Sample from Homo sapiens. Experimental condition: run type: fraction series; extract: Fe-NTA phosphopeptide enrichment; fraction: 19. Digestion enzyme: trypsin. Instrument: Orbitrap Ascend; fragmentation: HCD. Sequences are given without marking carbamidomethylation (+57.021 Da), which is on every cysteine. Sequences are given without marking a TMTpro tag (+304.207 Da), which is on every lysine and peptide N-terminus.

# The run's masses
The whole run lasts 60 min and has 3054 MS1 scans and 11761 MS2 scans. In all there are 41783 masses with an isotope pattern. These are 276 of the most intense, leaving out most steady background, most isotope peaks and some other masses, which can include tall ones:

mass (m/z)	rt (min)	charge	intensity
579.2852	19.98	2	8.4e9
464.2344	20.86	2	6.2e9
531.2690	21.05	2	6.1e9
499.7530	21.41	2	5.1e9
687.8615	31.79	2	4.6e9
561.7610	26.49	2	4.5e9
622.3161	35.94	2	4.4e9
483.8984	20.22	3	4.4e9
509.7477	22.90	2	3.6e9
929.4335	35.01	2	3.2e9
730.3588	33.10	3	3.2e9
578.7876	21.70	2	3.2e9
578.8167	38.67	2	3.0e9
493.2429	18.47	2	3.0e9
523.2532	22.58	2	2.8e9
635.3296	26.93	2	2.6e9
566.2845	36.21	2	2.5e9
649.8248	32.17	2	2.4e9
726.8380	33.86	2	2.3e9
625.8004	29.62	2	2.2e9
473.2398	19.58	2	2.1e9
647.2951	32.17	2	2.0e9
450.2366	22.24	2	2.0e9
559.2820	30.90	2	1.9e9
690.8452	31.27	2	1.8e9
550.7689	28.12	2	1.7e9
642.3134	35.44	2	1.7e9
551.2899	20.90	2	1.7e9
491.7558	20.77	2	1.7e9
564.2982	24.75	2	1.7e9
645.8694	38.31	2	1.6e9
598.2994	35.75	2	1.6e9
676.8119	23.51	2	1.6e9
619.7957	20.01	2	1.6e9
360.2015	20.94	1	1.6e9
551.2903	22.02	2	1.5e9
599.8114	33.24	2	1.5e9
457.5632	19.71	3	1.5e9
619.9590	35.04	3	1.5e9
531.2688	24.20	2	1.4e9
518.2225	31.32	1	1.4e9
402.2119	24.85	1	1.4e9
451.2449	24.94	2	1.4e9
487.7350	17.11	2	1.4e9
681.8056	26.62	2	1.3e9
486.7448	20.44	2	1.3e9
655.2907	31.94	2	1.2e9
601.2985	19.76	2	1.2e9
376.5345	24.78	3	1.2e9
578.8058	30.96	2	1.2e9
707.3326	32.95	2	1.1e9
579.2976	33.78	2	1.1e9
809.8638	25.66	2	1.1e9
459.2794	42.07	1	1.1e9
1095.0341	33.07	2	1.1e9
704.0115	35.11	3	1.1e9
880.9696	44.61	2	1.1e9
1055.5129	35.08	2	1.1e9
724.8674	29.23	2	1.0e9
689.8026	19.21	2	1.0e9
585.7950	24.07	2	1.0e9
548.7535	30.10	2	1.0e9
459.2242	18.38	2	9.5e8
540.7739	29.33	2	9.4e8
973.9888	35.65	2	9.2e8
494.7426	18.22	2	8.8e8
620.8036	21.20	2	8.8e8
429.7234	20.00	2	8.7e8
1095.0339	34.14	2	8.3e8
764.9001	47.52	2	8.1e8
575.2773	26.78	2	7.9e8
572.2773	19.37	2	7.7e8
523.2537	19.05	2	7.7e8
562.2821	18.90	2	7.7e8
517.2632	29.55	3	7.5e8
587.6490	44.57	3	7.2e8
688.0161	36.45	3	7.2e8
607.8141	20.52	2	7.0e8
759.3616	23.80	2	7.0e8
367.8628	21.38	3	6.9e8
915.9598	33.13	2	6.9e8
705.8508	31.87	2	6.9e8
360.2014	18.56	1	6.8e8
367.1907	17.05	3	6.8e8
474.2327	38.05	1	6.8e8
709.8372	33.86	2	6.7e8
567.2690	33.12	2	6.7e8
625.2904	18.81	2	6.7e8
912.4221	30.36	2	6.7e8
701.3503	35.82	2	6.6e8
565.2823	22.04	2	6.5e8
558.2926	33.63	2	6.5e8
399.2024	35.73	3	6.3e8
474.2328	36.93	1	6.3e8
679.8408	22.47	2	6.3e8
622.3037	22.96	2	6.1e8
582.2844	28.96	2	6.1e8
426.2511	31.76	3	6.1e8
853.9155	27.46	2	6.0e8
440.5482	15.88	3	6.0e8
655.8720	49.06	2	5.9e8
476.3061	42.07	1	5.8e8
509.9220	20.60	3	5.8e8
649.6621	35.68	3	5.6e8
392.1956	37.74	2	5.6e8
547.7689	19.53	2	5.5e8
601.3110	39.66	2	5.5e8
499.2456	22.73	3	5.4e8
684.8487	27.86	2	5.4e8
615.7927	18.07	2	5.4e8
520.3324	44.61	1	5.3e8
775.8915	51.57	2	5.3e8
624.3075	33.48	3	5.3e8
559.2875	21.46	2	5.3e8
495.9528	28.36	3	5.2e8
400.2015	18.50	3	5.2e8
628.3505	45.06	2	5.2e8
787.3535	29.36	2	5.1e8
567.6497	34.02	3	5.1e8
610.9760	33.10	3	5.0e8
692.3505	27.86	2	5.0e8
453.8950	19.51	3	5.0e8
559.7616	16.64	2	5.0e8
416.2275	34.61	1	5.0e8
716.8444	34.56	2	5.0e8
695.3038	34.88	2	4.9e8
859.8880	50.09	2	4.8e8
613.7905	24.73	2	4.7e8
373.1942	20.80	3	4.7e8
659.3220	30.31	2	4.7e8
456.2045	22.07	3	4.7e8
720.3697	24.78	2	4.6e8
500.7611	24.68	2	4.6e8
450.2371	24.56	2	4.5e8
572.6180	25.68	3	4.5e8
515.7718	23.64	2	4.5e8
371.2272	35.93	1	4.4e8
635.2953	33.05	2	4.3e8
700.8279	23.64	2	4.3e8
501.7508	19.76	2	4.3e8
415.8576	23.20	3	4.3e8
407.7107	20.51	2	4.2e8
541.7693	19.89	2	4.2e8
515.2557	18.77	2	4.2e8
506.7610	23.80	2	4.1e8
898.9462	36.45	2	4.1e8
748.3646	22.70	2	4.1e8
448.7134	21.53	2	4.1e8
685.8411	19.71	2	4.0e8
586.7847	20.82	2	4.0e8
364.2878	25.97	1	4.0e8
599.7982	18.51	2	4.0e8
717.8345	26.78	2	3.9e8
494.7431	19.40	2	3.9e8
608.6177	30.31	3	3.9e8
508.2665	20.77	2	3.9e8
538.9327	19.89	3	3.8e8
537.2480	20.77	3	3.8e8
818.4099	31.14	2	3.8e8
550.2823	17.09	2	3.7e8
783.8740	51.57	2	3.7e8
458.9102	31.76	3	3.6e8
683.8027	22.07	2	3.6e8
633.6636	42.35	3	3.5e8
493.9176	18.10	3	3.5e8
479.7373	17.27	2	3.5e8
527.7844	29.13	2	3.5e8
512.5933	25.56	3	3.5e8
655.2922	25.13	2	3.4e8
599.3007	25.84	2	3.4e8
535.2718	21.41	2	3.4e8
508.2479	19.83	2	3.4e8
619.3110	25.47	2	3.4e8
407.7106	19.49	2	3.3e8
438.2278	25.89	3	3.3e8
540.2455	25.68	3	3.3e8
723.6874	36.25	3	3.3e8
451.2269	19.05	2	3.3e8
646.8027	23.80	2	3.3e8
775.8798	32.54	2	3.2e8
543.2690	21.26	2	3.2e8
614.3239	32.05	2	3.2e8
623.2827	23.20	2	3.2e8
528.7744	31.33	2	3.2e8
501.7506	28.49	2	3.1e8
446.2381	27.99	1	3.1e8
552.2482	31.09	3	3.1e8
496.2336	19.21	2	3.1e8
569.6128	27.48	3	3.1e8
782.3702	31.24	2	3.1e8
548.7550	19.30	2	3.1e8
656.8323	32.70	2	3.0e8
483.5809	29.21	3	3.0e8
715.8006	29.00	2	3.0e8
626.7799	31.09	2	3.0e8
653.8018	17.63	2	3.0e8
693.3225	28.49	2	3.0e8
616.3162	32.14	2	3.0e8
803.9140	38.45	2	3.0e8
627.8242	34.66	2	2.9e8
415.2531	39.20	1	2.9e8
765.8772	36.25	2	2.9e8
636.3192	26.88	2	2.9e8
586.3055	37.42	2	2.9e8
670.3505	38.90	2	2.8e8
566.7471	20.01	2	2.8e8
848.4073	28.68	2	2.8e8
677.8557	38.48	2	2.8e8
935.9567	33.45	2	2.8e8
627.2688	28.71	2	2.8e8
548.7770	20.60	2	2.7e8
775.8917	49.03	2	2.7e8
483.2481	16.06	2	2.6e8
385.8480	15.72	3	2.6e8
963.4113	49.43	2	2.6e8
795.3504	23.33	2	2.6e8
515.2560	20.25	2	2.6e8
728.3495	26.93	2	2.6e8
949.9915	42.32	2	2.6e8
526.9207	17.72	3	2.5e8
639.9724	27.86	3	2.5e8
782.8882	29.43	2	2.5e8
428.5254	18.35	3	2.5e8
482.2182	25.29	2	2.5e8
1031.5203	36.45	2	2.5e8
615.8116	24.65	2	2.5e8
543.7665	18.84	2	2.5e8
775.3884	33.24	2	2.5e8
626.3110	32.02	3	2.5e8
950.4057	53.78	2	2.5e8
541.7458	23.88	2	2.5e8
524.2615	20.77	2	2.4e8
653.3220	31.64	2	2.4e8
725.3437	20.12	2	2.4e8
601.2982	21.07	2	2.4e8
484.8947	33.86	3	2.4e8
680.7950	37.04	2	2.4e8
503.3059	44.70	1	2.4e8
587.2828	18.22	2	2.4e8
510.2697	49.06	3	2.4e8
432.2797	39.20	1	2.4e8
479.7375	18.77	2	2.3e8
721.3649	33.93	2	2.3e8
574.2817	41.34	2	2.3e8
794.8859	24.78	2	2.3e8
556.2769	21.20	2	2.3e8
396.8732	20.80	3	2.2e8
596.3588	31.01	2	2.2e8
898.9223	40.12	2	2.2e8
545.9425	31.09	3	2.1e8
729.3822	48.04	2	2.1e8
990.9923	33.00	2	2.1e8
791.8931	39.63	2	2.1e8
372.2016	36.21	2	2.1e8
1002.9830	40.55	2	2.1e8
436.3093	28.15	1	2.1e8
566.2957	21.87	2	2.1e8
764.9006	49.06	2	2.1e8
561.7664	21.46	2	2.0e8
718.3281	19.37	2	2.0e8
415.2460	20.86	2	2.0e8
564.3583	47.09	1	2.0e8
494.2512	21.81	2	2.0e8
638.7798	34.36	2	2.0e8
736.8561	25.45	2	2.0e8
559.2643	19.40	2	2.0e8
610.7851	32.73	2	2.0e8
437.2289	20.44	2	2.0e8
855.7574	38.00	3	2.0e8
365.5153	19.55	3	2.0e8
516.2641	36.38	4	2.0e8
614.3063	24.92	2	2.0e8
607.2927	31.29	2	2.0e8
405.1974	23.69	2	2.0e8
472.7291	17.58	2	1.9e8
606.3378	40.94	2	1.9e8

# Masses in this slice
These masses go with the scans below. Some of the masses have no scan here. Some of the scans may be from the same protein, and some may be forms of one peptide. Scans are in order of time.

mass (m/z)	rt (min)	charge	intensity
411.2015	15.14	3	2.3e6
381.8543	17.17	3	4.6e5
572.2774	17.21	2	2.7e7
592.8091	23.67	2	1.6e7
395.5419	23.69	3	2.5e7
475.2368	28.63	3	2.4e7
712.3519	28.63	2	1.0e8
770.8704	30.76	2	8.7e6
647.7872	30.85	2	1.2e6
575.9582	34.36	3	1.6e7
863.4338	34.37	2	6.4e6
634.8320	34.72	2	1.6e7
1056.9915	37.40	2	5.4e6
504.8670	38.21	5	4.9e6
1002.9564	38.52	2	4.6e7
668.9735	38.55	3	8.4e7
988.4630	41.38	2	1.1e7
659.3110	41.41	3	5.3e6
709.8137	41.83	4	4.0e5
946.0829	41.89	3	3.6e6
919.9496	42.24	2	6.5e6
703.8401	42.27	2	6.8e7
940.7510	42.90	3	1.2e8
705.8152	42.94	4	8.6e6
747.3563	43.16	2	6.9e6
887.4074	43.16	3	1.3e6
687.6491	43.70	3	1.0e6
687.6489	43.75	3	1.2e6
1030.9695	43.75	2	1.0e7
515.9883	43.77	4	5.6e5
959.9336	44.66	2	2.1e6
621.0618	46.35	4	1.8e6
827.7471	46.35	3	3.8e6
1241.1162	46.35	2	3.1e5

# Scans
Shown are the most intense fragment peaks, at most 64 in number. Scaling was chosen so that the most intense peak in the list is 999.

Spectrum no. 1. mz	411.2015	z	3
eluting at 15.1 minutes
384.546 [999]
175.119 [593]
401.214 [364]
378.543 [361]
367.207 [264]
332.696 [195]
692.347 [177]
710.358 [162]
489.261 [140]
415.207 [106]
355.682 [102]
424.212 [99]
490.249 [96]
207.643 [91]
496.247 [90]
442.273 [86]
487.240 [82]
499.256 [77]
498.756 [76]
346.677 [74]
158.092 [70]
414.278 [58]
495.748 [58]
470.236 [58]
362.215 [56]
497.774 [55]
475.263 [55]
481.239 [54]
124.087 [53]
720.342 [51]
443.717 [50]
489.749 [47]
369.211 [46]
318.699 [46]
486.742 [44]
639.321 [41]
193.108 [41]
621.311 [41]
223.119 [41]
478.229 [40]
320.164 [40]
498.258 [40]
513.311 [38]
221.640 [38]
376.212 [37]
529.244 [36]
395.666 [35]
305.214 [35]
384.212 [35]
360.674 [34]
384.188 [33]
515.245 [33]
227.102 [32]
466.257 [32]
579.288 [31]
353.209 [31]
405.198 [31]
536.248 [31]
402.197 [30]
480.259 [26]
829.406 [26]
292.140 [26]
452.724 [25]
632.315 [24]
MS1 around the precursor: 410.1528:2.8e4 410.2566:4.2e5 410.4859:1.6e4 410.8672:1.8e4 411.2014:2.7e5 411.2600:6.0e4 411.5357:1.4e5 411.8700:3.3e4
Match: no reliable match

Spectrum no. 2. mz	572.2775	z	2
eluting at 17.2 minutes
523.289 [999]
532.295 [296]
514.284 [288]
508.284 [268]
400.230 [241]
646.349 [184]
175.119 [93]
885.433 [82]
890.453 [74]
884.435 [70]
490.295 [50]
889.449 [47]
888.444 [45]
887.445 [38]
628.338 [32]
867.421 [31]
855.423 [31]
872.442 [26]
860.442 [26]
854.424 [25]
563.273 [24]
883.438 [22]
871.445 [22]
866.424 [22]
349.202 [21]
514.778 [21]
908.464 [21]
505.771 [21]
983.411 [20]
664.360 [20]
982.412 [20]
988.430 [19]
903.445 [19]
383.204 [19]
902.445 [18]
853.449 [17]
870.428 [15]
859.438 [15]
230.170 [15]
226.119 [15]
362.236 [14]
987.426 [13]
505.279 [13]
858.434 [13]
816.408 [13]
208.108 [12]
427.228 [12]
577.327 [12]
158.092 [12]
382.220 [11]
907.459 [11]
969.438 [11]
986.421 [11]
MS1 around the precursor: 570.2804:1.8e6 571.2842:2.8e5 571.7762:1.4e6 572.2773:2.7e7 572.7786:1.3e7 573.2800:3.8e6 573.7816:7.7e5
Match: GQSS[Phospho]PQR [firm, 98%]
Identified fragments: 158.09 is y1-NH3, 175.12 is y1, 226.12 is internal PQ, 362.24 is b1, 382.22 is y3-H2O, 383.20 is y3-NH3, 400.23 is y3, 490.30 is b2, 523.29 is parent-H3PO4^2+, 563.27 is parent-H2O^2+, 577.33 is b3, 646.35 is b4-H3PO4, 969.44 is b6

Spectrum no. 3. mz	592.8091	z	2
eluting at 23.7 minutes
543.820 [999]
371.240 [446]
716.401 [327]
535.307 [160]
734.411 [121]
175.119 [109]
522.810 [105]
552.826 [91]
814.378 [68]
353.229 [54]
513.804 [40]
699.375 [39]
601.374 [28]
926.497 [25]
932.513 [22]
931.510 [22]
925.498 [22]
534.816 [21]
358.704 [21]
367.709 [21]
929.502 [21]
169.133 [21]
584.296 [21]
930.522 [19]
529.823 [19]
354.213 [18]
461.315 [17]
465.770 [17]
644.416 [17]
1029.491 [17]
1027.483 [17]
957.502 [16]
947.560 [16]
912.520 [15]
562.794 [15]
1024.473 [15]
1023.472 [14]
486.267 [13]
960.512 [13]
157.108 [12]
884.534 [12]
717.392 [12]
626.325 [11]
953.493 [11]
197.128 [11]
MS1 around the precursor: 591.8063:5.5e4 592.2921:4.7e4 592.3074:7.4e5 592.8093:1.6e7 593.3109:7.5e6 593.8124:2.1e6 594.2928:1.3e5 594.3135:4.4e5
Match: RAS[Phospho]DPVR [firm, 99%]
Identified fragments: 157.11 is y1-H2O, 169.13 is internal PV-CO, 175.12 is y1, 197.13 is internal PV, 353.23 is y3-H2O, 354.21 is y3-NH3, 358.70 is b4-H3PO4^2+, 371.24 is y3, 461.32 is b1, 486.27 is y4, 543.82 is parent-H3PO4^2+, 584.30 is parent-NH3^2+, 601.37 is b3-H3PO4, 626.33 is y6-H3PO4, 716.40 is b4-H3PO4, 814.38 is b4, 912.52 is b6-H3PO4

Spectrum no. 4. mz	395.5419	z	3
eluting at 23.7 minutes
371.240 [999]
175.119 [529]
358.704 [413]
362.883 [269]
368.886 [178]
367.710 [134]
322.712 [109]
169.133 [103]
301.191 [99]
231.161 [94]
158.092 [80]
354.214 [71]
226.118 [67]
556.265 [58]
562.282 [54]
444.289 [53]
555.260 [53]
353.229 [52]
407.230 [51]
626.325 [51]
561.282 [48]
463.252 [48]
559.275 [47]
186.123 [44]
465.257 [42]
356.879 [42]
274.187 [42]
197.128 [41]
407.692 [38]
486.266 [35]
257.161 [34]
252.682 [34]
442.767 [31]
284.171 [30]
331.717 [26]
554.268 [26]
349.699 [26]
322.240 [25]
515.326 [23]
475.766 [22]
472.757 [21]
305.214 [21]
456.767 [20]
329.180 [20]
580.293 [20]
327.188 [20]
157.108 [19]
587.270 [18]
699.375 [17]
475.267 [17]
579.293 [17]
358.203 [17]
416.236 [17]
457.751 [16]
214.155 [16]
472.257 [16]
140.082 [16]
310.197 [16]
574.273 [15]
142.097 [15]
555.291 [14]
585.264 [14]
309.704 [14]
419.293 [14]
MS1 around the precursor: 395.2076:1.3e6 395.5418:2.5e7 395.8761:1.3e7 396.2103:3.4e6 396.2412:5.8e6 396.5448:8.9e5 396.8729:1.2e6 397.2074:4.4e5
The same neutral mass as scan 3, at another charge and at about the same time. Shared peaks include that scan's y1, y3 and y4.
Match: RAS[Phospho]DPVR [firm, 99%]
Identified fragments: 157.11 is y1-H2O, 158.09 is y1-NH3, 169.13 is internal PV-CO, 175.12 is y1, 186.12 is y3^2+, 197.13 is internal PV, 231.16 is b1^2+, 257.16 is y2-NH3, 274.19 is y2, 301.19 is b3-H3PO4^2+, 305.21 is intact tag, 353.23 is y3-H2O, 354.21 is y3-NH3, 358.70 is b4-H3PO4^2+, 362.88 is parent-H3PO4^3+, 371.24 is y3, 407.23 is b5-H3PO4^2+, 407.69 is b4^2+, 456.77 is b6-H3PO4^2+, 486.27 is y4, 515.33 is b2-NH3, 555.29 is y5-H3PO4, 626.33 is y6-H3PO4

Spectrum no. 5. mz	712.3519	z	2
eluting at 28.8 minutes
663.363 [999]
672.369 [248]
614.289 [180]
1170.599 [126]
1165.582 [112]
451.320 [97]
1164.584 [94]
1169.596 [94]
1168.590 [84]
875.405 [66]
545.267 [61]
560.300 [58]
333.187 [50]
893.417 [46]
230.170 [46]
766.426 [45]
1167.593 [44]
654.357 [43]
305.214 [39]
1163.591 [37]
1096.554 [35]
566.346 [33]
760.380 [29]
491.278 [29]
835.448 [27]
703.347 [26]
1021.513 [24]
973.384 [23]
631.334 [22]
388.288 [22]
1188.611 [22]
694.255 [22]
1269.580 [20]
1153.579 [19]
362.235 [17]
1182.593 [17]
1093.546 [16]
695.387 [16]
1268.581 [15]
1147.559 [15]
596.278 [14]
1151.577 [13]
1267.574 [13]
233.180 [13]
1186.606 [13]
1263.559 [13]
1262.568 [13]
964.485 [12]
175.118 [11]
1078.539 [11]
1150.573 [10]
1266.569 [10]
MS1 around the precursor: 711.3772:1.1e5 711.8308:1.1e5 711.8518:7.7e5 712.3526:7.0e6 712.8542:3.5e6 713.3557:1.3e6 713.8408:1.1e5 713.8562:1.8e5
Match: GES[Phospho]AEDK [firm, 99%]
Identified fragments: 305.21 is intact tag, 362.24 is b1, 451.32 is y1, 491.28 is b2, 560.30 is b3-H3PO4, 566.35 is y2, 631.33 is b4-H3PO4, 663.36 is parent-H3PO4^2+, 695.39 is y3, 703.35 is parent-H2O^2+, 760.38 is b5-H3PO4, 766.43 is y4, 835.45 is y5-H3PO4, 875.41 is b6-H3PO4, 964.49 is y6-H3PO4, 973.38 is b6

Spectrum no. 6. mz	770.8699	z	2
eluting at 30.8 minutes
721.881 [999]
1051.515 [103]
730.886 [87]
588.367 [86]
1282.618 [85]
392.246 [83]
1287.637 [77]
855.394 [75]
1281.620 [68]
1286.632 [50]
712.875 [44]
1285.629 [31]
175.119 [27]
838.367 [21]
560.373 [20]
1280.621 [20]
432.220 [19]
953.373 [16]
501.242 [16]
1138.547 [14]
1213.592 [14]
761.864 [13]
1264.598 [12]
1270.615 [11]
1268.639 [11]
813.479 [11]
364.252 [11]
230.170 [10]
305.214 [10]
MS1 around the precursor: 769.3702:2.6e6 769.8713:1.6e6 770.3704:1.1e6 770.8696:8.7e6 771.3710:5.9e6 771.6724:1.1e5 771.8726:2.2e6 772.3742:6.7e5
Match: SPVPQES[Phospho]QER [firm, 99%]
Identified fragments: 175.12 is y1, 305.21 is intact tag, 364.25 is a1, 392.25 is b1, 432.22 is y3, 501.24 is y4-H3PO4, 560.37 is a3, 588.37 is b3, 721.88 is parent-H3PO4^2+, 761.86 is parent-H2O^2+, 813.48 is b5, 855.39 is y7-H3PO4, 953.37 is y7, 1051.52 is y9-H3PO4, 1268.64 is b9-H3PO4

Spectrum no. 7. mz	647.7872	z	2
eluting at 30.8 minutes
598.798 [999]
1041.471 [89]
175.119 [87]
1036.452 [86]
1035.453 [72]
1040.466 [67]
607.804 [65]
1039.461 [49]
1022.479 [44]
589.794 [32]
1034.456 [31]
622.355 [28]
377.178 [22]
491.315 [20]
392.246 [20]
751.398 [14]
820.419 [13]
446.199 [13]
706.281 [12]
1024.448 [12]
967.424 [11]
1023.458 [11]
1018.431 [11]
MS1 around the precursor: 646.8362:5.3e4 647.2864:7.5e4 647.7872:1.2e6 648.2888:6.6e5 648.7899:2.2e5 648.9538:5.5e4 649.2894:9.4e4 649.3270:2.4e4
Match: SVMES[Phospho]SDR [good, 95%]
Identified fragments: 175.12 is y1, 377.18 is y3, 392.25 is b1, 446.20 is y4-H3PO4, 491.32 is b2, 598.80 is parent-H3PO4^2+, 622.36 is b3, 706.28 is y6-H3PO4, 751.40 is b4, 820.42 is b5-H3PO4, 1022.48 is b7-H3PO4

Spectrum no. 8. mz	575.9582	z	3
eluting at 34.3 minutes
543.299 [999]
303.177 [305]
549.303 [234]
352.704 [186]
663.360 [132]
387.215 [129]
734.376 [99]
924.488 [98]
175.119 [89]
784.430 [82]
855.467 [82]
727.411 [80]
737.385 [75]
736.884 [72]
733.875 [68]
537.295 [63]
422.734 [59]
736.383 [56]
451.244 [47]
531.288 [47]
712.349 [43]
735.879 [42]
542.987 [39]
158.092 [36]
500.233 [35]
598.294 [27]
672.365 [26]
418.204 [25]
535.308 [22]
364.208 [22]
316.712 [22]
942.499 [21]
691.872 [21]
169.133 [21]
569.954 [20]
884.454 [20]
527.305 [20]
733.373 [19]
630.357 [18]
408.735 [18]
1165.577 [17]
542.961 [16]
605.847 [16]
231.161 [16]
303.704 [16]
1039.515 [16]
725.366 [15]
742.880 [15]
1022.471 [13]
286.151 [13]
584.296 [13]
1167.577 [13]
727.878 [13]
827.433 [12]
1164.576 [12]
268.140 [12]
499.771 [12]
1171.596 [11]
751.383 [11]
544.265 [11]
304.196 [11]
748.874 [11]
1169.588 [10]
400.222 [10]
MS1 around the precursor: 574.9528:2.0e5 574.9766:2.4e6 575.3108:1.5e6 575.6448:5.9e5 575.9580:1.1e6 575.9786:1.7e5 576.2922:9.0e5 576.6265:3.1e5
Match: RQDS[Phospho]AGPVLDGAR [firm, 99%]
Identified fragments: 158.09 is y1-NH3, 175.12 is y1, 231.16 is b1^2+, 286.15 is y3-NH3, 303.18 is y3, 352.70 is b3^2+, 364.21 is y7^2+, 387.22 is b4-H3PO4^2+, 418.20 is y4, 422.73 is b5-H3PO4^2+, 451.24 is b6-H3PO4^2+, 499.77 is b7-H3PO4^2+, 500.23 is b6^2+, 531.29 is y5, 543.30 is parent-H3PO4^3+, 549.30 is b8-H3PO4^2+, 569.95 is parent-H2O^3+, 584.30 is y12-H3PO4^2+, 598.29 is b8^2+, 605.85 is b9-H3PO4^2+, 630.36 is y6, 663.36 is b10-H3PO4^2+, 691.87 is b11-H3PO4^2+, 712.35 is b10^2+, 727.41 is y7, 784.43 is y8, 855.47 is y9, 924.49 is y10-H3PO4, 1022.47 is y10, 1039.52 is y11-H3PO4, 1167.58 is y12-H3PO4

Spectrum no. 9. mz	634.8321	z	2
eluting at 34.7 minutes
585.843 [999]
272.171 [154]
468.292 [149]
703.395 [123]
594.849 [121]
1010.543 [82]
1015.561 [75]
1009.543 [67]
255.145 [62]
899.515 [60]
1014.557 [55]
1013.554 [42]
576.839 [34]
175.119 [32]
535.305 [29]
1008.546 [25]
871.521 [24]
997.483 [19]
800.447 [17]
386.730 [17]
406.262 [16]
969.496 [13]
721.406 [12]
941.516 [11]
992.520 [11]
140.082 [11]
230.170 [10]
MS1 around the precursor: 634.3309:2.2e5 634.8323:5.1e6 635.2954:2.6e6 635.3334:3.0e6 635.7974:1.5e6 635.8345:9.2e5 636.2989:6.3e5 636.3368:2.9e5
Match: TEVS[Phospho]PVPR [firm, 99%]
Identified fragments: 175.12 is y1, 255.15 is y2-NH3, 272.17 is y2, 406.26 is b1, 468.29 is y4, 535.31 is b2, 585.84 is parent-H3PO4^2+, 703.40 is b4-H3PO4, 800.45 is b5-H3PO4, 899.52 is b6-H3PO4, 969.50 is a6, 997.48 is b6

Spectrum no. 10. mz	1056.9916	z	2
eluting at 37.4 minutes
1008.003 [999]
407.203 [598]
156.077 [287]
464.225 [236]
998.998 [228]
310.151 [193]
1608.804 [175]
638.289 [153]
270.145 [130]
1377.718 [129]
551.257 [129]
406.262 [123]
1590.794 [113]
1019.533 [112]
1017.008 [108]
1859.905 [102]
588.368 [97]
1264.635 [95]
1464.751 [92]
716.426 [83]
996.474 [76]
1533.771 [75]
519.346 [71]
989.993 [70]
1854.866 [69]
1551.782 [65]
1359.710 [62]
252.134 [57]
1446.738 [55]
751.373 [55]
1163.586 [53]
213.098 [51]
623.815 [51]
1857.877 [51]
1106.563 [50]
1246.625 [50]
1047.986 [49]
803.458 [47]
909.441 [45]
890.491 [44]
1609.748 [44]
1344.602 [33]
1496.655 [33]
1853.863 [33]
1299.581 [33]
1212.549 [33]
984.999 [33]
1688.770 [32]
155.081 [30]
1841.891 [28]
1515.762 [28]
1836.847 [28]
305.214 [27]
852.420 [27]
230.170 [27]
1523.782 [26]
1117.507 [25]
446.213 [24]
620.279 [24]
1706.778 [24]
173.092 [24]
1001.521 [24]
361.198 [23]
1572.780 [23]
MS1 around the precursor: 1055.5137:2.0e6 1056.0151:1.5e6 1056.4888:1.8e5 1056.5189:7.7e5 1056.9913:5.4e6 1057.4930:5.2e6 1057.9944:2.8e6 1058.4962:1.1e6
Match: TLS[Phospho]QSSESGTLSSGPPGH [good, 95%]
Identified fragments: 155.08 is internal GP, 156.08 is y1, 213.10 is y2, 252.13 is internal GPP, 305.21 is intact tag, 310.15 is y3, 406.26 is b1, 407.20 is y4, 464.23 is y5, 519.35 is b2, 551.26 is y6, 588.37 is b3-H3PO4, 620.28 is y7-H2O, 638.29 is y7, 716.43 is b4-H3PO4, 751.37 is y8, 803.46 is b5-H3PO4, 852.42 is y9, 890.49 is b6-H3PO4, 909.44 is y10, 996.47 is y11, 1008.00 is parent-H3PO4^2+, 1019.53 is b7-H3PO4, 1047.99 is parent-H2O^2+, 1106.56 is b8-H3PO4, 1117.51 is b7, 1163.59 is b9-H3PO4, 1212.55 is y13, 1264.64 is b10-H3PO4, 1299.58 is y14, 1344.60 is b10-H2O, 1377.72 is b11-H3PO4, 1464.75 is b12-H3PO4, 1496.66 is y16-H3PO4, 1551.78 is b13-H3PO4, 1608.80 is b14-H3PO4, 1609.75 is y17-H3PO4, 1688.77 is b14-H2O, 1706.78 is b14

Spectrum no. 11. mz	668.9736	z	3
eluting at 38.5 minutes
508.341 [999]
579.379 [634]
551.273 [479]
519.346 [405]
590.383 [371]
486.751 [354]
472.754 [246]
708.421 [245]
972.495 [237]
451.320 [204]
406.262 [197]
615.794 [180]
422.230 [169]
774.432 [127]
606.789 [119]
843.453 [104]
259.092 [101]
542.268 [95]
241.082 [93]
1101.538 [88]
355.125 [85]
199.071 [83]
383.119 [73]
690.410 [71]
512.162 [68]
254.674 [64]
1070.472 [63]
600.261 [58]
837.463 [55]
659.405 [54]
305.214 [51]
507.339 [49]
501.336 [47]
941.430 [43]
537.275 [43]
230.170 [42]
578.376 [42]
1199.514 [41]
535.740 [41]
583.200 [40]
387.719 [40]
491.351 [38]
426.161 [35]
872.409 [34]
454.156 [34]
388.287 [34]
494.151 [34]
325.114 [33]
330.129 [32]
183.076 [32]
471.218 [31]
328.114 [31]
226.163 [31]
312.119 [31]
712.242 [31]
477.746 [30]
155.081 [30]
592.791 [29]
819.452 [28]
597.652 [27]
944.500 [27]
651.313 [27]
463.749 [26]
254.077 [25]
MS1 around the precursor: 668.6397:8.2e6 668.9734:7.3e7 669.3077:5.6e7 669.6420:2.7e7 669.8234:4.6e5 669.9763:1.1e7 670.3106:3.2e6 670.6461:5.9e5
Match: TIAS[Phospho]DS[Phospho]EEEAGK [firm, 99%]
Identified fragments: 226.16 is y1^2+, 241.08 is internal EE-H2O, 254.67 is y2^2+, 259.09 is internal EE, 305.21 is intact tag, 312.12 is internal EEA-H2O, 330.13 is internal EEA, 406.26 is b1, 451.32 is y1, 491.35 is a2, 501.34 is b2-H2O, 508.34 is y2, 519.35 is b2, 579.38 is y3, 590.38 is b3, 659.41 is b4-H3PO4, 690.41 is y4-H2O, 708.42 is y4, 774.43 is b5-H3PO4, 819.45 is y5-H2O, 837.46 is y5, 872.41 is b5, 941.43 is b6-H3PO4, 1070.47 is b7-H3PO4, 1199.51 is b8-H3PO4

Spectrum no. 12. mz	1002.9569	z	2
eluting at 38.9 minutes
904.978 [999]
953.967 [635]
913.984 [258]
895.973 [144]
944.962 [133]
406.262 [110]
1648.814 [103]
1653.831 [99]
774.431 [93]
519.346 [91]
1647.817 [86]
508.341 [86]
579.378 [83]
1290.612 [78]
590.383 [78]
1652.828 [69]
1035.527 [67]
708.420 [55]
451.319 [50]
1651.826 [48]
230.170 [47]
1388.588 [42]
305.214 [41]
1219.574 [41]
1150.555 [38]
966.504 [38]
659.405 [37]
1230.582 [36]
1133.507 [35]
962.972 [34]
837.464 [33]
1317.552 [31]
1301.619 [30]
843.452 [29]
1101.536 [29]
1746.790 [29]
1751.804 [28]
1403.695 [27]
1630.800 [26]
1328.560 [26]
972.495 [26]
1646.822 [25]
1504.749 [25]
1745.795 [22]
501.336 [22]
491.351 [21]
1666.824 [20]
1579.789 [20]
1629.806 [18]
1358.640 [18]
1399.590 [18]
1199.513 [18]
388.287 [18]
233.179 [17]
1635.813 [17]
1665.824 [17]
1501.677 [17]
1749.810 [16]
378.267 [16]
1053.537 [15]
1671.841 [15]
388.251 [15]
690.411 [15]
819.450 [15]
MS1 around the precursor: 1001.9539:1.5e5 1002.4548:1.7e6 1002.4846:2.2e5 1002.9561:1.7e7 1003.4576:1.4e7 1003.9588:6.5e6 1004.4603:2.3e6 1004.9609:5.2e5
The same neutral mass as scan 11, in a different charge state and at about the same time. The peaks in common include that scan's b1, b2, b3, y1, y2, y3, y4 and y5.
Match: TIAS[Phospho]DS[Phospho]EEEAGK [firm, 99%]
Identified fragments: 305.21 is intact tag, 378.27 is a1, 406.26 is b1, 451.32 is y1, 491.35 is a2, 501.34 is b2-H2O, 508.34 is y2, 519.35 is b2, 579.38 is y3, 590.38 is b3, 659.41 is b4-H3PO4, 690.41 is y4-H2O, 708.42 is y4, 774.43 is b5-H3PO4, 819.45 is y5-H2O, 837.46 is y5, 953.97 is parent-H3PO4^2+, 966.50 is y6, 1035.53 is y7-H3PO4, 1133.51 is y7, 1150.56 is y8-H3PO4, 1199.51 is b8-H3PO4, 1317.55 is y9-H3PO4, 1328.56 is b9-H3PO4, 1388.59 is y10-H3PO4, 1399.59 is b10-H3PO4, 1501.68 is y11-H3PO4

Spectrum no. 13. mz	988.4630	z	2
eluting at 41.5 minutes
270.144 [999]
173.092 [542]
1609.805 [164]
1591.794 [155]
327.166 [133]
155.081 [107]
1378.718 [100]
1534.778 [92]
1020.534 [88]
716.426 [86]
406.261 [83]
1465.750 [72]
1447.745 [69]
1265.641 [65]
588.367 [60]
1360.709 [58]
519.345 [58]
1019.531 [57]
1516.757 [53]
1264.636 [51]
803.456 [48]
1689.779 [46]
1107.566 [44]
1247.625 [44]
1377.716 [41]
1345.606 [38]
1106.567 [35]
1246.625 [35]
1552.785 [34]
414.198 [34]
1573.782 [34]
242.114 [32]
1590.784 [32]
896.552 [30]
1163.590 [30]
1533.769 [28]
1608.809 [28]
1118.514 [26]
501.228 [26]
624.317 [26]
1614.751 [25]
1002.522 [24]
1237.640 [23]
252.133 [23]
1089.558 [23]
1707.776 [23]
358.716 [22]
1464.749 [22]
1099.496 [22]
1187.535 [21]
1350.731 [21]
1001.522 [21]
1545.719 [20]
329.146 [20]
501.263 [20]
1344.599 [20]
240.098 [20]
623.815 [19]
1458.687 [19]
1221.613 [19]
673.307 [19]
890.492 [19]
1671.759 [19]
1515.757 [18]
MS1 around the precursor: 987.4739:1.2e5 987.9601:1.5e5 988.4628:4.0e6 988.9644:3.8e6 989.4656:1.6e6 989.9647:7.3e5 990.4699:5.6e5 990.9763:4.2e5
Relative to scan 10, this peptide measures about 137.06 Da lighter. The peaks in common include scan 10's b1 and b2. Shifted by that mass: scan 10's y3 to 173.09 (y2 here), y4 to 270.14 (y3 here), y5 to 327.17 (y4 here), y6 to 414.20 (y5 here), y7 to 501.23 (y6 here).
Match: TLS[Phospho]QSSESGTLSSGPPG [good, 95%]
Identified fragments: 155.08 is y2-H2O, 173.09 is y2, 242.11 is internal SGP, 252.13 is y3-H2O, 270.14 is y3, 327.17 is y4, 329.15 is internal SSGP, 406.26 is b1, 414.20 is y5, 501.23 is y6, 519.35 is b2, 588.37 is b3-H3PO4, 716.43 is b4-H3PO4, 803.46 is b5-H3PO4, 890.49 is b6-H3PO4, 1019.53 is b7-H3PO4, 1099.50 is b7-H2O, 1106.57 is b8-H3PO4, 1107.57 is b8-H3PO4 M+1, 1163.59 is b9-H3PO4, 1264.64 is b10-H3PO4, 1265.64 is b10-H3PO4 M+1, 1344.60 is b10-H2O, 1377.72 is b11-H3PO4, 1464.75 is b12-H3PO4, 1608.81 is b14-H3PO4

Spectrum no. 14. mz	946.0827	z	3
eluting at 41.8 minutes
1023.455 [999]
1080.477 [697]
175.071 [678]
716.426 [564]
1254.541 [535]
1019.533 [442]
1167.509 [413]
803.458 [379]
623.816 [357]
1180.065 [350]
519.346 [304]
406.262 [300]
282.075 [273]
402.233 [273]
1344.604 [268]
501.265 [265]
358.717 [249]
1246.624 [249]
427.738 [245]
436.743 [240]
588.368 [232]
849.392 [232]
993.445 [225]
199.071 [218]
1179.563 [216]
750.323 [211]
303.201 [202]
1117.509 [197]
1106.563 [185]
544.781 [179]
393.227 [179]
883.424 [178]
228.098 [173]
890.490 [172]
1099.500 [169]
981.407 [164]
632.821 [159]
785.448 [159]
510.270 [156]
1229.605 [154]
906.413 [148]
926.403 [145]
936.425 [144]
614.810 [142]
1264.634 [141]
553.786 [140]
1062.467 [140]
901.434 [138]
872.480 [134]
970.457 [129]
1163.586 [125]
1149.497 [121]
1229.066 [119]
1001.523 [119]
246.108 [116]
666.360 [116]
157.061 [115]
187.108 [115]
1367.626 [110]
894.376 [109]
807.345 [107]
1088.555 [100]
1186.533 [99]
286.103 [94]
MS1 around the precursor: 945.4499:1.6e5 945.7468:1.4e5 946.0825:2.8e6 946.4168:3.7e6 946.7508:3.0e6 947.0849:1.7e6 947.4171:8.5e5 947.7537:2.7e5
Compared with scan 10, this peptide measures about 723.26 Da heavier. The peaks in common include scan 10's b1, b2 and b7.
Match: TLS[Phospho]QSSESGTLSSGPPGHTM[Oxidation]EVSC [good, 90%]
Identified fragments: 228.10 is internal SGT-H2O, 246.11 is internal SGT, 406.26 is b1, 519.35 is b2, 588.37 is b3-H3PO4, 716.43 is b4-H3PO4, 803.46 is b5-H3PO4, 883.42 is b5-H2O, 890.49 is b6-H3PO4, 901.43 is b5, 970.46 is b6-H2O, 1019.53 is b7-H3PO4, 1099.50 is b7-H2O, 1106.56 is b8-H3PO4, 1117.51 is b7, 1163.59 is b9-H3PO4, 1186.53 is b8-H2O, 1264.63 is b10-H3PO4, 1344.60 is b10-H2O

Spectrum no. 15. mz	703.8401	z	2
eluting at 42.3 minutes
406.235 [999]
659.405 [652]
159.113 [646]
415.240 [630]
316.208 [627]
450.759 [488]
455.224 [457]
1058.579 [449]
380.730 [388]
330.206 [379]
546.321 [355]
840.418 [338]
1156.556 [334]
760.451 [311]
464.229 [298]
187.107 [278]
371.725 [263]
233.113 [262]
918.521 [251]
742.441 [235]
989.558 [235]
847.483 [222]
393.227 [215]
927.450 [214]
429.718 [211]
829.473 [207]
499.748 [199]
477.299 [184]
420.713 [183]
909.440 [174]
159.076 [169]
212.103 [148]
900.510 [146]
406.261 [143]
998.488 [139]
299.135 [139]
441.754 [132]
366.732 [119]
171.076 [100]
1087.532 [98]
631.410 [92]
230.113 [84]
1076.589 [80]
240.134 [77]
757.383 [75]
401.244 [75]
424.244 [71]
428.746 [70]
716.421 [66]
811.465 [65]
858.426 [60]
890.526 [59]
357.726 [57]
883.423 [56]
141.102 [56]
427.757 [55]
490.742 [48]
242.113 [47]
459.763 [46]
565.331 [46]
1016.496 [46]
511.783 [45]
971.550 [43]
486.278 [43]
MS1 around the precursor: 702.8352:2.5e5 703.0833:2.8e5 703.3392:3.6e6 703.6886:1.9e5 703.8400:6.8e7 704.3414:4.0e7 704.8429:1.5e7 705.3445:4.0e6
Match: TAS[Phospho]LTSAASVD [firm, 99%]
Identified fragments: 212.10 is internal SAA-H2O, 230.11 is internal SAA, 233.11 is y2, 406.26 is b1, 477.30 is b2, 546.32 is b3-H3PO4, 659.41 is b4-H3PO4, 757.38 is b4, 760.45 is b5-H3PO4, 840.42 is b5-H2O, 847.48 is b6-H3PO4, 858.43 is b5, 918.52 is b7-H3PO4, 927.45 is b6-H2O, 989.56 is b8-H3PO4, 998.49 is b7-H2O, 1016.50 is b7, 1076.59 is b9-H3PO4, 1087.53 is b8, 1156.56 is b9-H2O

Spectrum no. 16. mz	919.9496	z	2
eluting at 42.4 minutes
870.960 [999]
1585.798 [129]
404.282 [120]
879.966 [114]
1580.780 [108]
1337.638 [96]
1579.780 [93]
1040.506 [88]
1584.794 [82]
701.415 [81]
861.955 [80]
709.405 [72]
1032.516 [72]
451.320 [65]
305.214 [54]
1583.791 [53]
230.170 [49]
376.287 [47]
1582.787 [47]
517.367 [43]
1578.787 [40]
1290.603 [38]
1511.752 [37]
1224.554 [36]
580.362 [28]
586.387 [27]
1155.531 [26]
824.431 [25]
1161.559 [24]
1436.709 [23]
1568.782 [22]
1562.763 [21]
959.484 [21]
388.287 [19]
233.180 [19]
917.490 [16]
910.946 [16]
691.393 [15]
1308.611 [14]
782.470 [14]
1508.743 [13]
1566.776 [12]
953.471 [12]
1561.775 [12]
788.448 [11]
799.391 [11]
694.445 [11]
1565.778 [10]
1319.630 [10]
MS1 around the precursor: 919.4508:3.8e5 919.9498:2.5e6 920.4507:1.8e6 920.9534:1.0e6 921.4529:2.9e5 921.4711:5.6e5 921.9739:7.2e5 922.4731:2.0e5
Match: VLS[Phospho]DSEDEEK [firm, 99%]
Identified fragments: 305.21 is intact tag, 376.29 is a1, 404.28 is b1, 451.32 is y1, 517.37 is b2, 580.36 is y2, 586.39 is b3-H3PO4, 691.39 is y3-H2O, 701.42 is b4-H3PO4, 709.41 is y3, 788.45 is b5-H3PO4, 799.39 is b4, 824.43 is y4, 870.96 is parent-H3PO4^2+, 910.95 is parent-H2O^2+, 917.49 is b6-H3PO4, 953.47 is y5, 1032.52 is b7-H3PO4, 1040.51 is y6, 1155.53 is y7, 1161.56 is b8-H3PO4, 1224.55 is y8-H3PO4, 1290.60 is b9-H3PO4, 1337.64 is y9-H3PO4

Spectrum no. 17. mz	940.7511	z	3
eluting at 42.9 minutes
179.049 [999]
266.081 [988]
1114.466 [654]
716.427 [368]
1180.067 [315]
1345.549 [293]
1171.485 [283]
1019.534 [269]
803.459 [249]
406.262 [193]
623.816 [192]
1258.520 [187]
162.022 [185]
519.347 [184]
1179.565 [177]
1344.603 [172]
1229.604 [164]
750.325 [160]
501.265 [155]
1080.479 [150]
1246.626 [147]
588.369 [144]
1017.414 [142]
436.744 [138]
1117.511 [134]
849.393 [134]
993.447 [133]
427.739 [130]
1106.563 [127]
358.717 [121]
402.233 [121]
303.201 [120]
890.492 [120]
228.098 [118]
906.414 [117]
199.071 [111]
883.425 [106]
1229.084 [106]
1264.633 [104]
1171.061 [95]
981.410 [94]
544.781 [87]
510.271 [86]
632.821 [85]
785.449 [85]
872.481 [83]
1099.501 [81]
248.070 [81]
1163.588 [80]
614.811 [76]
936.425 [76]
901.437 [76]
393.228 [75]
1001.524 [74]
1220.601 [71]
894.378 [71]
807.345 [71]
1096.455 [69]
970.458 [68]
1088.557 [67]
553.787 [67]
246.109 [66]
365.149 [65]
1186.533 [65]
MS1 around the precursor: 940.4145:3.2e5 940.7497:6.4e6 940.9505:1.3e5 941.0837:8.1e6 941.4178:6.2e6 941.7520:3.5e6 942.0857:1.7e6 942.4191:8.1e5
Against scan 14, the neutral mass is about 15.99 Da lighter. Shared peaks include that scan's b1, b2, b5 and b7.
Match: TLS[Phospho]QSSESGTLSSGPPGHTMEVSC [firm, 99%]
Identified fragments: 179.05 is y1, 228.10 is internal SGT-H2O, 246.11 is internal SGT, 248.07 is y2-H2O, 266.08 is y2, 365.15 is y3, 406.26 is b1, 519.35 is b2, 588.37 is b3-H3PO4, 716.43 is b4-H3PO4, 803.46 is b5-H3PO4, 883.43 is b5-H2O, 890.49 is b6-H3PO4, 901.44 is b5, 970.46 is b6-H2O, 1017.41 is y9, 1019.53 is b7-H3PO4, 1096.46 is y10-H2O, 1099.50 is b7-H2O, 1106.56 is b8-H3PO4, 1114.47 is y10, 1117.51 is b7, 1163.59 is b9-H3PO4, 1171.49 is y11, 1179.57 is b21-H3PO4^2+, 1180.07 is b21-H3PO4^2+ M+1, 1186.53 is b8-H2O, 1258.52 is y12, 1264.63 is b10-H3PO4, 1344.60 is b10-H2O, 1345.55 is y13

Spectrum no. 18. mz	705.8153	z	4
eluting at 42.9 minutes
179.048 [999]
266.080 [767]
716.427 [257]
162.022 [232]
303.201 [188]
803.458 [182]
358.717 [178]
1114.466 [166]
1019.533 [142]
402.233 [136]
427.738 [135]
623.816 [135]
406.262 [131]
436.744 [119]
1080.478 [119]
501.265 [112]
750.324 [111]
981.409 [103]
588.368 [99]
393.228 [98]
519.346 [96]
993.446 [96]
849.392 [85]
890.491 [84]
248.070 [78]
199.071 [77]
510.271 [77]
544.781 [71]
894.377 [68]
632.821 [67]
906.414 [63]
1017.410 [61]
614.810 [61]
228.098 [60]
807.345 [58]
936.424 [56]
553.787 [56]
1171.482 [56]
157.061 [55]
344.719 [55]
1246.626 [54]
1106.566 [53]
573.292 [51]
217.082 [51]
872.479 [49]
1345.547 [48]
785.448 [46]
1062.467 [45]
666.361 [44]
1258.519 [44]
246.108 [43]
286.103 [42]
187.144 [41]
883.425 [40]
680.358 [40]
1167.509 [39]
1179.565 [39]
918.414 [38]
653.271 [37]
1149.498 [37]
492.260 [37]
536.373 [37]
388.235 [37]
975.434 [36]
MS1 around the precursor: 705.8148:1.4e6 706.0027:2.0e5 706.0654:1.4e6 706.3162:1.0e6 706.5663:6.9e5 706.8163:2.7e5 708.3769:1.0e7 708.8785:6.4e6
Same neutral mass as scan 17, at another charge and at about the same time. The peaks in common include scan 17's b2, y1, y2, y9, y10, y11, y12 and y13.
Match: TLS[Phospho]QSSESGTLSSGPPGHTMEVSC [firm, 98%]
Identified fragments: 179.05 is y1, 199.07 is internal SE-H2O, 217.08 is internal SE, 228.10 is internal SGT-H2O, 246.11 is internal SGT, 248.07 is y2-H2O, 266.08 is y2, 406.26 is b1, 519.35 is b2, 588.37 is b3-H3PO4, 653.27 is internal PGHTME, 716.43 is b4-H3PO4, 803.46 is b5-H3PO4, 883.43 is b5-H2O, 890.49 is b6-H3PO4, 1017.41 is y9, 1019.53 is b7-H3PO4, 1106.57 is b8-H3PO4, 1114.47 is y10, 1171.48 is y11, 1179.57 is b21-H3PO4^2+, 1258.52 is y12, 1345.55 is y13

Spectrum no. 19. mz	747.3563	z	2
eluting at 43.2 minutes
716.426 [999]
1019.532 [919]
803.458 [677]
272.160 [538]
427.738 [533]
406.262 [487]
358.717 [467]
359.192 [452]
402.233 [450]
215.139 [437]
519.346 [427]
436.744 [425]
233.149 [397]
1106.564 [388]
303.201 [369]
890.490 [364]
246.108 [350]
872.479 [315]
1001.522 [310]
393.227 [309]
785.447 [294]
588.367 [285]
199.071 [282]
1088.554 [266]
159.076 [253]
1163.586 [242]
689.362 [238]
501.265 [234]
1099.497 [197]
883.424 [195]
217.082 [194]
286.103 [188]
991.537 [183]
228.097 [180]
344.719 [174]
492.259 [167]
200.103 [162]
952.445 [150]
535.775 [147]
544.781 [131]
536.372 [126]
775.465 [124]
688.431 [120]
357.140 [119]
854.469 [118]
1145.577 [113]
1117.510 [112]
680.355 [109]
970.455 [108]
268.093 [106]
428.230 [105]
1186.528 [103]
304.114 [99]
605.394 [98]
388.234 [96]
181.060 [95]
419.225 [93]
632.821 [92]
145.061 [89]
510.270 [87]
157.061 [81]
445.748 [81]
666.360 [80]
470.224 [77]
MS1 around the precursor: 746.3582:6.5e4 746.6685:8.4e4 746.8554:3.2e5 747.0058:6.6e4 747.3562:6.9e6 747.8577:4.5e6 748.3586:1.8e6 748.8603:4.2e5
Compared with scan 10, this peptide measures about 619.27 Da lighter. Shared peaks include that scan's b1, b2 and b7. Moved by the same mass: scan 10's y9 to 233.15 (y2 here).
Match: TLS[Phospho]QSSESGTL [firm, 99%]
Identified fragments: 145.06 is internal SG, 159.08 is internal GT, 199.07 is internal SE-H2O, 215.14 is y2-H2O, 217.08 is internal SE, 228.10 is internal SGT-H2O, 233.15 is y2, 246.11 is internal SGT, 272.16 is y3-H2O, 286.10 is internal SSE-H2O, 304.11 is internal SSE, 359.19 is y4-H2O, 406.26 is b1, 519.35 is b2, 588.37 is b3-H3PO4, 716.43 is b4-H3PO4, 803.46 is b5-H3PO4, 883.42 is b5-H2O, 890.49 is b6-H3PO4, 970.46 is b6-H2O, 1019.53 is b7-H3PO4, 1099.50 is b7-H2O, 1106.56 is b8-H3PO4, 1117.51 is b7, 1163.59 is b9-H3PO4, 1186.53 is b8-H2O

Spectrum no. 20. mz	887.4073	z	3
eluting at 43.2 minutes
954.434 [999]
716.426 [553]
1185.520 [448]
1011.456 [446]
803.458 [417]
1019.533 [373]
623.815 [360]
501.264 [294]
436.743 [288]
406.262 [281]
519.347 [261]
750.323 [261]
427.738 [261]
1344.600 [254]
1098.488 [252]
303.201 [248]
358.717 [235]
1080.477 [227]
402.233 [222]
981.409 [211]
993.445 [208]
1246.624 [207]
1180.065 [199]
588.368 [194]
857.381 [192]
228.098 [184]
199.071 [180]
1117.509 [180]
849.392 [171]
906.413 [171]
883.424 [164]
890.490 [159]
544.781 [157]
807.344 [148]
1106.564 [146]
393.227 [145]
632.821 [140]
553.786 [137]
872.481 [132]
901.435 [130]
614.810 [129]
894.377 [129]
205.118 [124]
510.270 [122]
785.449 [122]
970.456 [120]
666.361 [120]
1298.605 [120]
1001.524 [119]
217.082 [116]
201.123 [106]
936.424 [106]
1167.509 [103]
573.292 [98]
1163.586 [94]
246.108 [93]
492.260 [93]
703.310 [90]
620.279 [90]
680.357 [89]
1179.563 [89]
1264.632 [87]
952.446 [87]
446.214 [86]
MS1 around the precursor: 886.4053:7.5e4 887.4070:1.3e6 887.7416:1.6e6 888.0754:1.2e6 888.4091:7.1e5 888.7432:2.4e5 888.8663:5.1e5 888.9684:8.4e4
Compared with scan 17, this peptide measures about 160.03 Da lighter. Recurring here: that scan's b1, b2, b5 and b7. Shifted by that mass: scan 17's y3 to 205.12 (y2 here), y9 to 857.38 (y8 here), y10 to 954.43 (y9 here), y11 to 1011.46 (y10 here), y12 to 1098.49 (y11 here).
Match: TLS[Phospho]QSSESGTLSSGPPGHTMEVS [firm, 99%]
Identified fragments: 199.07 is internal SE-H2O, 201.12 is internal LS, 205.12 is y2, 217.08 is internal SE, 228.10 is internal SGT-H2O, 246.11 is internal SGT, 406.26 is b1, 519.35 is b2, 588.37 is b3-H3PO4, 703.31 is y6, 716.43 is b4-H3PO4, 803.46 is b5-H3PO4, 857.38 is y8, 883.42 is b5-H2O, 890.49 is b6-H3PO4, 901.44 is b5, 936.42 is y9-H2O, 954.43 is y9, 970.46 is b6-H2O, 993.45 is y10-H2O, 1011.46 is y10, 1019.53 is b7-H3PO4, 1080.48 is y11-H2O, 1098.49 is y11, 1106.56 is b8-H3PO4, 1117.51 is b7, 1163.59 is b9-H3PO4, 1167.51 is y12-H2O, 1179.56 is b21-H3PO4^2+, 1180.07 is b21-H3PO4^2+ M+1, 1185.52 is y12, 1264.63 is b10-H3PO4, 1298.61 is y13, 1344.60 is b10-H2O

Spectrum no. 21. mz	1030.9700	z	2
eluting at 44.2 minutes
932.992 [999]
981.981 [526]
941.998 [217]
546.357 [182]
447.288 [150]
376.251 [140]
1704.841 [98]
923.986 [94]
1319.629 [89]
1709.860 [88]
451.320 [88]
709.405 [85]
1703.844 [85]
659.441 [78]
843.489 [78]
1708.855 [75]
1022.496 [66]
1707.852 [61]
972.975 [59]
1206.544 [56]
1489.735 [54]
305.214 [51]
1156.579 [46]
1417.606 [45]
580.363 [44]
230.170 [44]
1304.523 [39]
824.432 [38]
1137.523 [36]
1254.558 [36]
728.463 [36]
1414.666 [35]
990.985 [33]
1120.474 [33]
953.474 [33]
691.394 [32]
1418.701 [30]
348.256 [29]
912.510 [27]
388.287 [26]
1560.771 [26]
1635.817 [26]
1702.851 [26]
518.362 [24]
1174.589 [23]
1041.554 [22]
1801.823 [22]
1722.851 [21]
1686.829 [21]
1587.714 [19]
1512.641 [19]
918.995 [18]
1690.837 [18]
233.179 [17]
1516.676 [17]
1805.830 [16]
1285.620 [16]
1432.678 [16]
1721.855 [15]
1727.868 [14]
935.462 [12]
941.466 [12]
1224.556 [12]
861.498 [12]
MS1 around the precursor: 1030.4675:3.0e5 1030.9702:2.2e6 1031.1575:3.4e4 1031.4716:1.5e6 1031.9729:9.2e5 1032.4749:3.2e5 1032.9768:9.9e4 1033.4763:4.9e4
Relative to scan 16, the neutral mass is about 222.04 Da heavier. Recurring here: that scan's y1, y2, y3, y4 and y5.
Match: AAVLS[Phospho]DS[Phospho]EDEEK [firm, 99%]
Identified fragments: 305.21 is intact tag, 348.26 is a1, 376.25 is b1, 447.29 is b2, 451.32 is y1, 518.36 is a3, 546.36 is b3, 580.36 is y2, 659.44 is b4, 691.39 is y3-H2O, 709.41 is y3, 728.46 is b5-H3PO4, 824.43 is y4, 843.49 is b6-H3PO4, 935.46 is y5-H2O, 941.47 is b6, 953.47 is y5, 981.98 is parent-H3PO4^2+, 1022.50 is y6-H3PO4, 1120.47 is y6, 1137.52 is y7-H3PO4, 1254.56 is b9-H3PO4, 1304.52 is y8-H3PO4, 1417.61 is y9-H3PO4, 1512.64 is b11-H3PO4, 1516.68 is y10-H3PO4, 1587.71 is y11-H3PO4

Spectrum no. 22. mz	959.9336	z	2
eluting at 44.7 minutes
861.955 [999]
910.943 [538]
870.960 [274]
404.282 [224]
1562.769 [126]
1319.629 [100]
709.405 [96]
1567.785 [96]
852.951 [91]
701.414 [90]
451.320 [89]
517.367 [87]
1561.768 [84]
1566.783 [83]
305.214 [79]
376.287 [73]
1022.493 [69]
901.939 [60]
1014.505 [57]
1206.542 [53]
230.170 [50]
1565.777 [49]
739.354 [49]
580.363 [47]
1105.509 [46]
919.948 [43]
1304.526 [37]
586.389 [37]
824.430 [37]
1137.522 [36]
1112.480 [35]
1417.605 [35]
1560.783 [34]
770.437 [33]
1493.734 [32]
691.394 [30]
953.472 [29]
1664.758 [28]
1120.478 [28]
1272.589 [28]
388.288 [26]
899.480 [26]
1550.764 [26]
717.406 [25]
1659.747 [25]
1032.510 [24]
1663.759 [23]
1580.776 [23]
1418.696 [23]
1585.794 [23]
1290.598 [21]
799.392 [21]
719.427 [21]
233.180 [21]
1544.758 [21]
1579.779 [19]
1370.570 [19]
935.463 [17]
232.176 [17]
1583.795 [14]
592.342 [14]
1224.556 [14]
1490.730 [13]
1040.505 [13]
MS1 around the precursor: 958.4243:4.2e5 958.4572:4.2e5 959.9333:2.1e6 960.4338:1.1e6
Relative to scan 16, the neutral mass is about 79.97 Da heavier. Recurring here: that scan's b1, b2, b4, y1, y2, y3, y4 and y5. Shifted by that mass: that scan's y6 to 1120.48.
Match: VLS[Phospho]DS[Phospho]EDEEK [firm, 99%]
Identified fragments: 305.21 is intact tag, 376.29 is a1, 404.28 is b1, 451.32 is y1, 517.37 is b2, 580.36 is y2, 586.39 is b3-H3PO4, 691.39 is y3-H2O, 701.41 is b4-H3PO4, 709.41 is y3, 799.39 is b4, 824.43 is y4, 910.94 is parent-H3PO4^2+, 935.46 is y5-H2O, 953.47 is y5, 1022.49 is y6-H3PO4, 1112.48 is b7-H3PO4, 1120.48 is y6, 1137.52 is y7-H3PO4, 1304.53 is y8-H3PO4, 1370.57 is b9-H3PO4, 1417.61 is y9-H3PO4

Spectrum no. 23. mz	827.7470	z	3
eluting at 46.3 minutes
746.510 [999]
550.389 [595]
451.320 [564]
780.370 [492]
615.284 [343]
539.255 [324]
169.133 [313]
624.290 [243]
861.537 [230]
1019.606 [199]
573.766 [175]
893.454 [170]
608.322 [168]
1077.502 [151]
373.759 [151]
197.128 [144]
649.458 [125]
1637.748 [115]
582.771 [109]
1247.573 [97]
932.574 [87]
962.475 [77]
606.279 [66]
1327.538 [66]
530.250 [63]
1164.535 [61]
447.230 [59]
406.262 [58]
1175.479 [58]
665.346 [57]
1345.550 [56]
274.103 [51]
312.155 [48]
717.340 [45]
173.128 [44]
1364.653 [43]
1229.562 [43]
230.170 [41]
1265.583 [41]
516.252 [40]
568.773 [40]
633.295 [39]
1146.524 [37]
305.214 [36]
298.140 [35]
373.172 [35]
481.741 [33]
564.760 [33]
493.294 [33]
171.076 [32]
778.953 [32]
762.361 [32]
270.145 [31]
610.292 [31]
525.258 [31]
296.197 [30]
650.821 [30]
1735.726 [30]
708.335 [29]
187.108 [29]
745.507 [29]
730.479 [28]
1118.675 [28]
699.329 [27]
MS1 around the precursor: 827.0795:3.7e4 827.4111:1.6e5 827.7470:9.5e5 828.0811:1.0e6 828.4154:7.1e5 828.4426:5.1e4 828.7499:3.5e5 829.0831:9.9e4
Match: TSN[Deamidated]GDLS[Phospho]DSTVSADPVVK [good, 90%]
Identified fragments: 169.13 is internal PV-CO, 187.11 is internal VS, 197.13 is internal PV, 274.10 is internal SAD, 296.20 is internal PVV, 305.21 is intact tag, 312.16 is internal DPV, 373.17 is internal VSAD, 373.76 is y4^2+, 406.26 is b1, 451.32 is y1, 493.29 is b2, 550.39 is y2, 608.32 is b3, 649.46 is y3, 665.35 is b4, 746.51 is y4, 762.36 is b5-H2O, 780.37 is b5, 861.54 is y5, 893.45 is b6, 932.57 is y6, 962.48 is b7-H3PO4, 1019.61 is y7, 1077.50 is b8-H3PO4, 1118.68 is y8, 1164.54 is b9-H3PO4, 1175.48 is b8, 1265.58 is b10-H3PO4, 1345.55 is b10-H2O, 1364.65 is b11-H3PO4, 1637.75 is b14-H3PO4, 1735.73 is b14

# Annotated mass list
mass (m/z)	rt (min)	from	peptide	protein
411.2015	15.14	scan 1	no label	-
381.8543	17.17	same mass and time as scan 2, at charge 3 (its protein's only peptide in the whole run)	GQSS[Phospho]PQR	PEAK1 (rests on one peptide)
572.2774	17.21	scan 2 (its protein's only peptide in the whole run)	GQSS[Phospho]PQR	PEAK1 (rests on one peptide)
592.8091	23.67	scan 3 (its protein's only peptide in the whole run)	RAS[Phospho]DPVR	GLI2 (or a close relative) (rests on one peptide)
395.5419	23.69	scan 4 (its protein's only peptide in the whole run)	RAS[Phospho]DPVR	GLI2 (or a close relative) (rests on one peptide)
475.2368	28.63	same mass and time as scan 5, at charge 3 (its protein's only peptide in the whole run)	GES[Phospho]AEDK	HDGFL2 (rests on one peptide)
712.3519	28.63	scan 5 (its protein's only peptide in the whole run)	GES[Phospho]AEDK	HDGFL2 (rests on one peptide)
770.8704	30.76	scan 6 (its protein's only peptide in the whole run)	SPVPQES[Phospho]QER	ZKSCAN8 (rests on one peptide)
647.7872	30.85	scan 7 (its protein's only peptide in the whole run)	SVMES[Phospho]SDR	NUP35 (rests on one peptide)
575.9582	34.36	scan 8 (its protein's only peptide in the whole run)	RQDS[Phospho]AGPVLDGAR	CGNL1 (rests on one peptide)
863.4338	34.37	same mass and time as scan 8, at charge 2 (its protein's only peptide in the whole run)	RQDS[Phospho]AGPVLDGAR	CGNL1 (rests on one peptide)
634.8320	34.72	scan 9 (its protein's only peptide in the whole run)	TEVS[Phospho]PVPR	RRP8 (rests on one peptide)
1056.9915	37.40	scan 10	TLS[Phospho]QSSESGTLSSGPPGH	NDRG2
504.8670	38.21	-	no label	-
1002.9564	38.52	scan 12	TIAS[Phospho]DS[Phospho]EEEAGK	IWS1
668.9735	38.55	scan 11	TIAS[Phospho]DS[Phospho]EEEAGK	IWS1
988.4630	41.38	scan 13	TLS[Phospho]QSSESGTLSSGPPG	NDRG2
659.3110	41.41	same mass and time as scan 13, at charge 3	TLS[Phospho]QSSESGTLSSGPPG	NDRG2
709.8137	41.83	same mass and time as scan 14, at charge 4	TLS[Phospho]QSSESGTLSSGPPGHTM[Oxidation]EVSC	NDRG2
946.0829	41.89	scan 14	TLS[Phospho]QSSESGTLSSGPPGHTM[Oxidation]EVSC	NDRG2
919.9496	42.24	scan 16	VLS[Phospho]DSEDEEK	IWS1 (or a close relative)
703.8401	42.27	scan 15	TAS[Phospho]LTSAASVD	NDRG2
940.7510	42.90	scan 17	TLS[Phospho]QSSESGTLSSGPPGHTMEVSC	NDRG2
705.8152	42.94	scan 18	TLS[Phospho]QSSESGTLSSGPPGHTMEVSC	NDRG2
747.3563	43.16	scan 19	TLS[Phospho]QSSESGTL	NDRG2
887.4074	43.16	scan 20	TLS[Phospho]QSSESGTLSSGPPGHTMEVS	NDRG2
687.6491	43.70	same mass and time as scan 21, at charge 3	AAVLS[Phospho]DS[Phospho]EDEEK	IWS1
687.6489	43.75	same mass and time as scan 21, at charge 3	AAVLS[Phospho]DS[Phospho]EDEEK	IWS1
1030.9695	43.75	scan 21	AAVLS[Phospho]DS[Phospho]EDEEK	IWS1
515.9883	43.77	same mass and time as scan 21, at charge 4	AAVLS[Phospho]DS[Phospho]EDEEK	IWS1
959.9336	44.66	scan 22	VLS[Phospho]DS[Phospho]EDEEK	IWS1 (or a close relative)
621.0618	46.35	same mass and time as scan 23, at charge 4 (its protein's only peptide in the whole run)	TSN[Deamidated]GDLS[Phospho]DSTVSADPVVK	WASHC4 (rests on one peptide)
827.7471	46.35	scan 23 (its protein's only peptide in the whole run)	TSN[Deamidated]GDLS[Phospho]DSTVSADPVVK	WASHC4 (rests on one peptide)
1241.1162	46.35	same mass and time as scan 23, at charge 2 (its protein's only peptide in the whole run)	TSN[Deamidated]GDLS[Phospho]DSTVSADPVVK	WASHC4 (rests on one peptide)

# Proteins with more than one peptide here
- Scans 10, 13, 14, 15, 17, 18, 19 and 20: 6 peptides of Protein NDRG2 (NDRG2, Q9UN36). These scans cover residues 330-340 and 348-371 of its 371 residues.
- Scans 11, 12, 16, 21 and 22: 3 peptides of Protein IWS1 homolog (IWS1, Q96ST2). These scans cover residues 394-405 and 435-446 of its 819 residues. 1 of the peptides could also come from a close relative.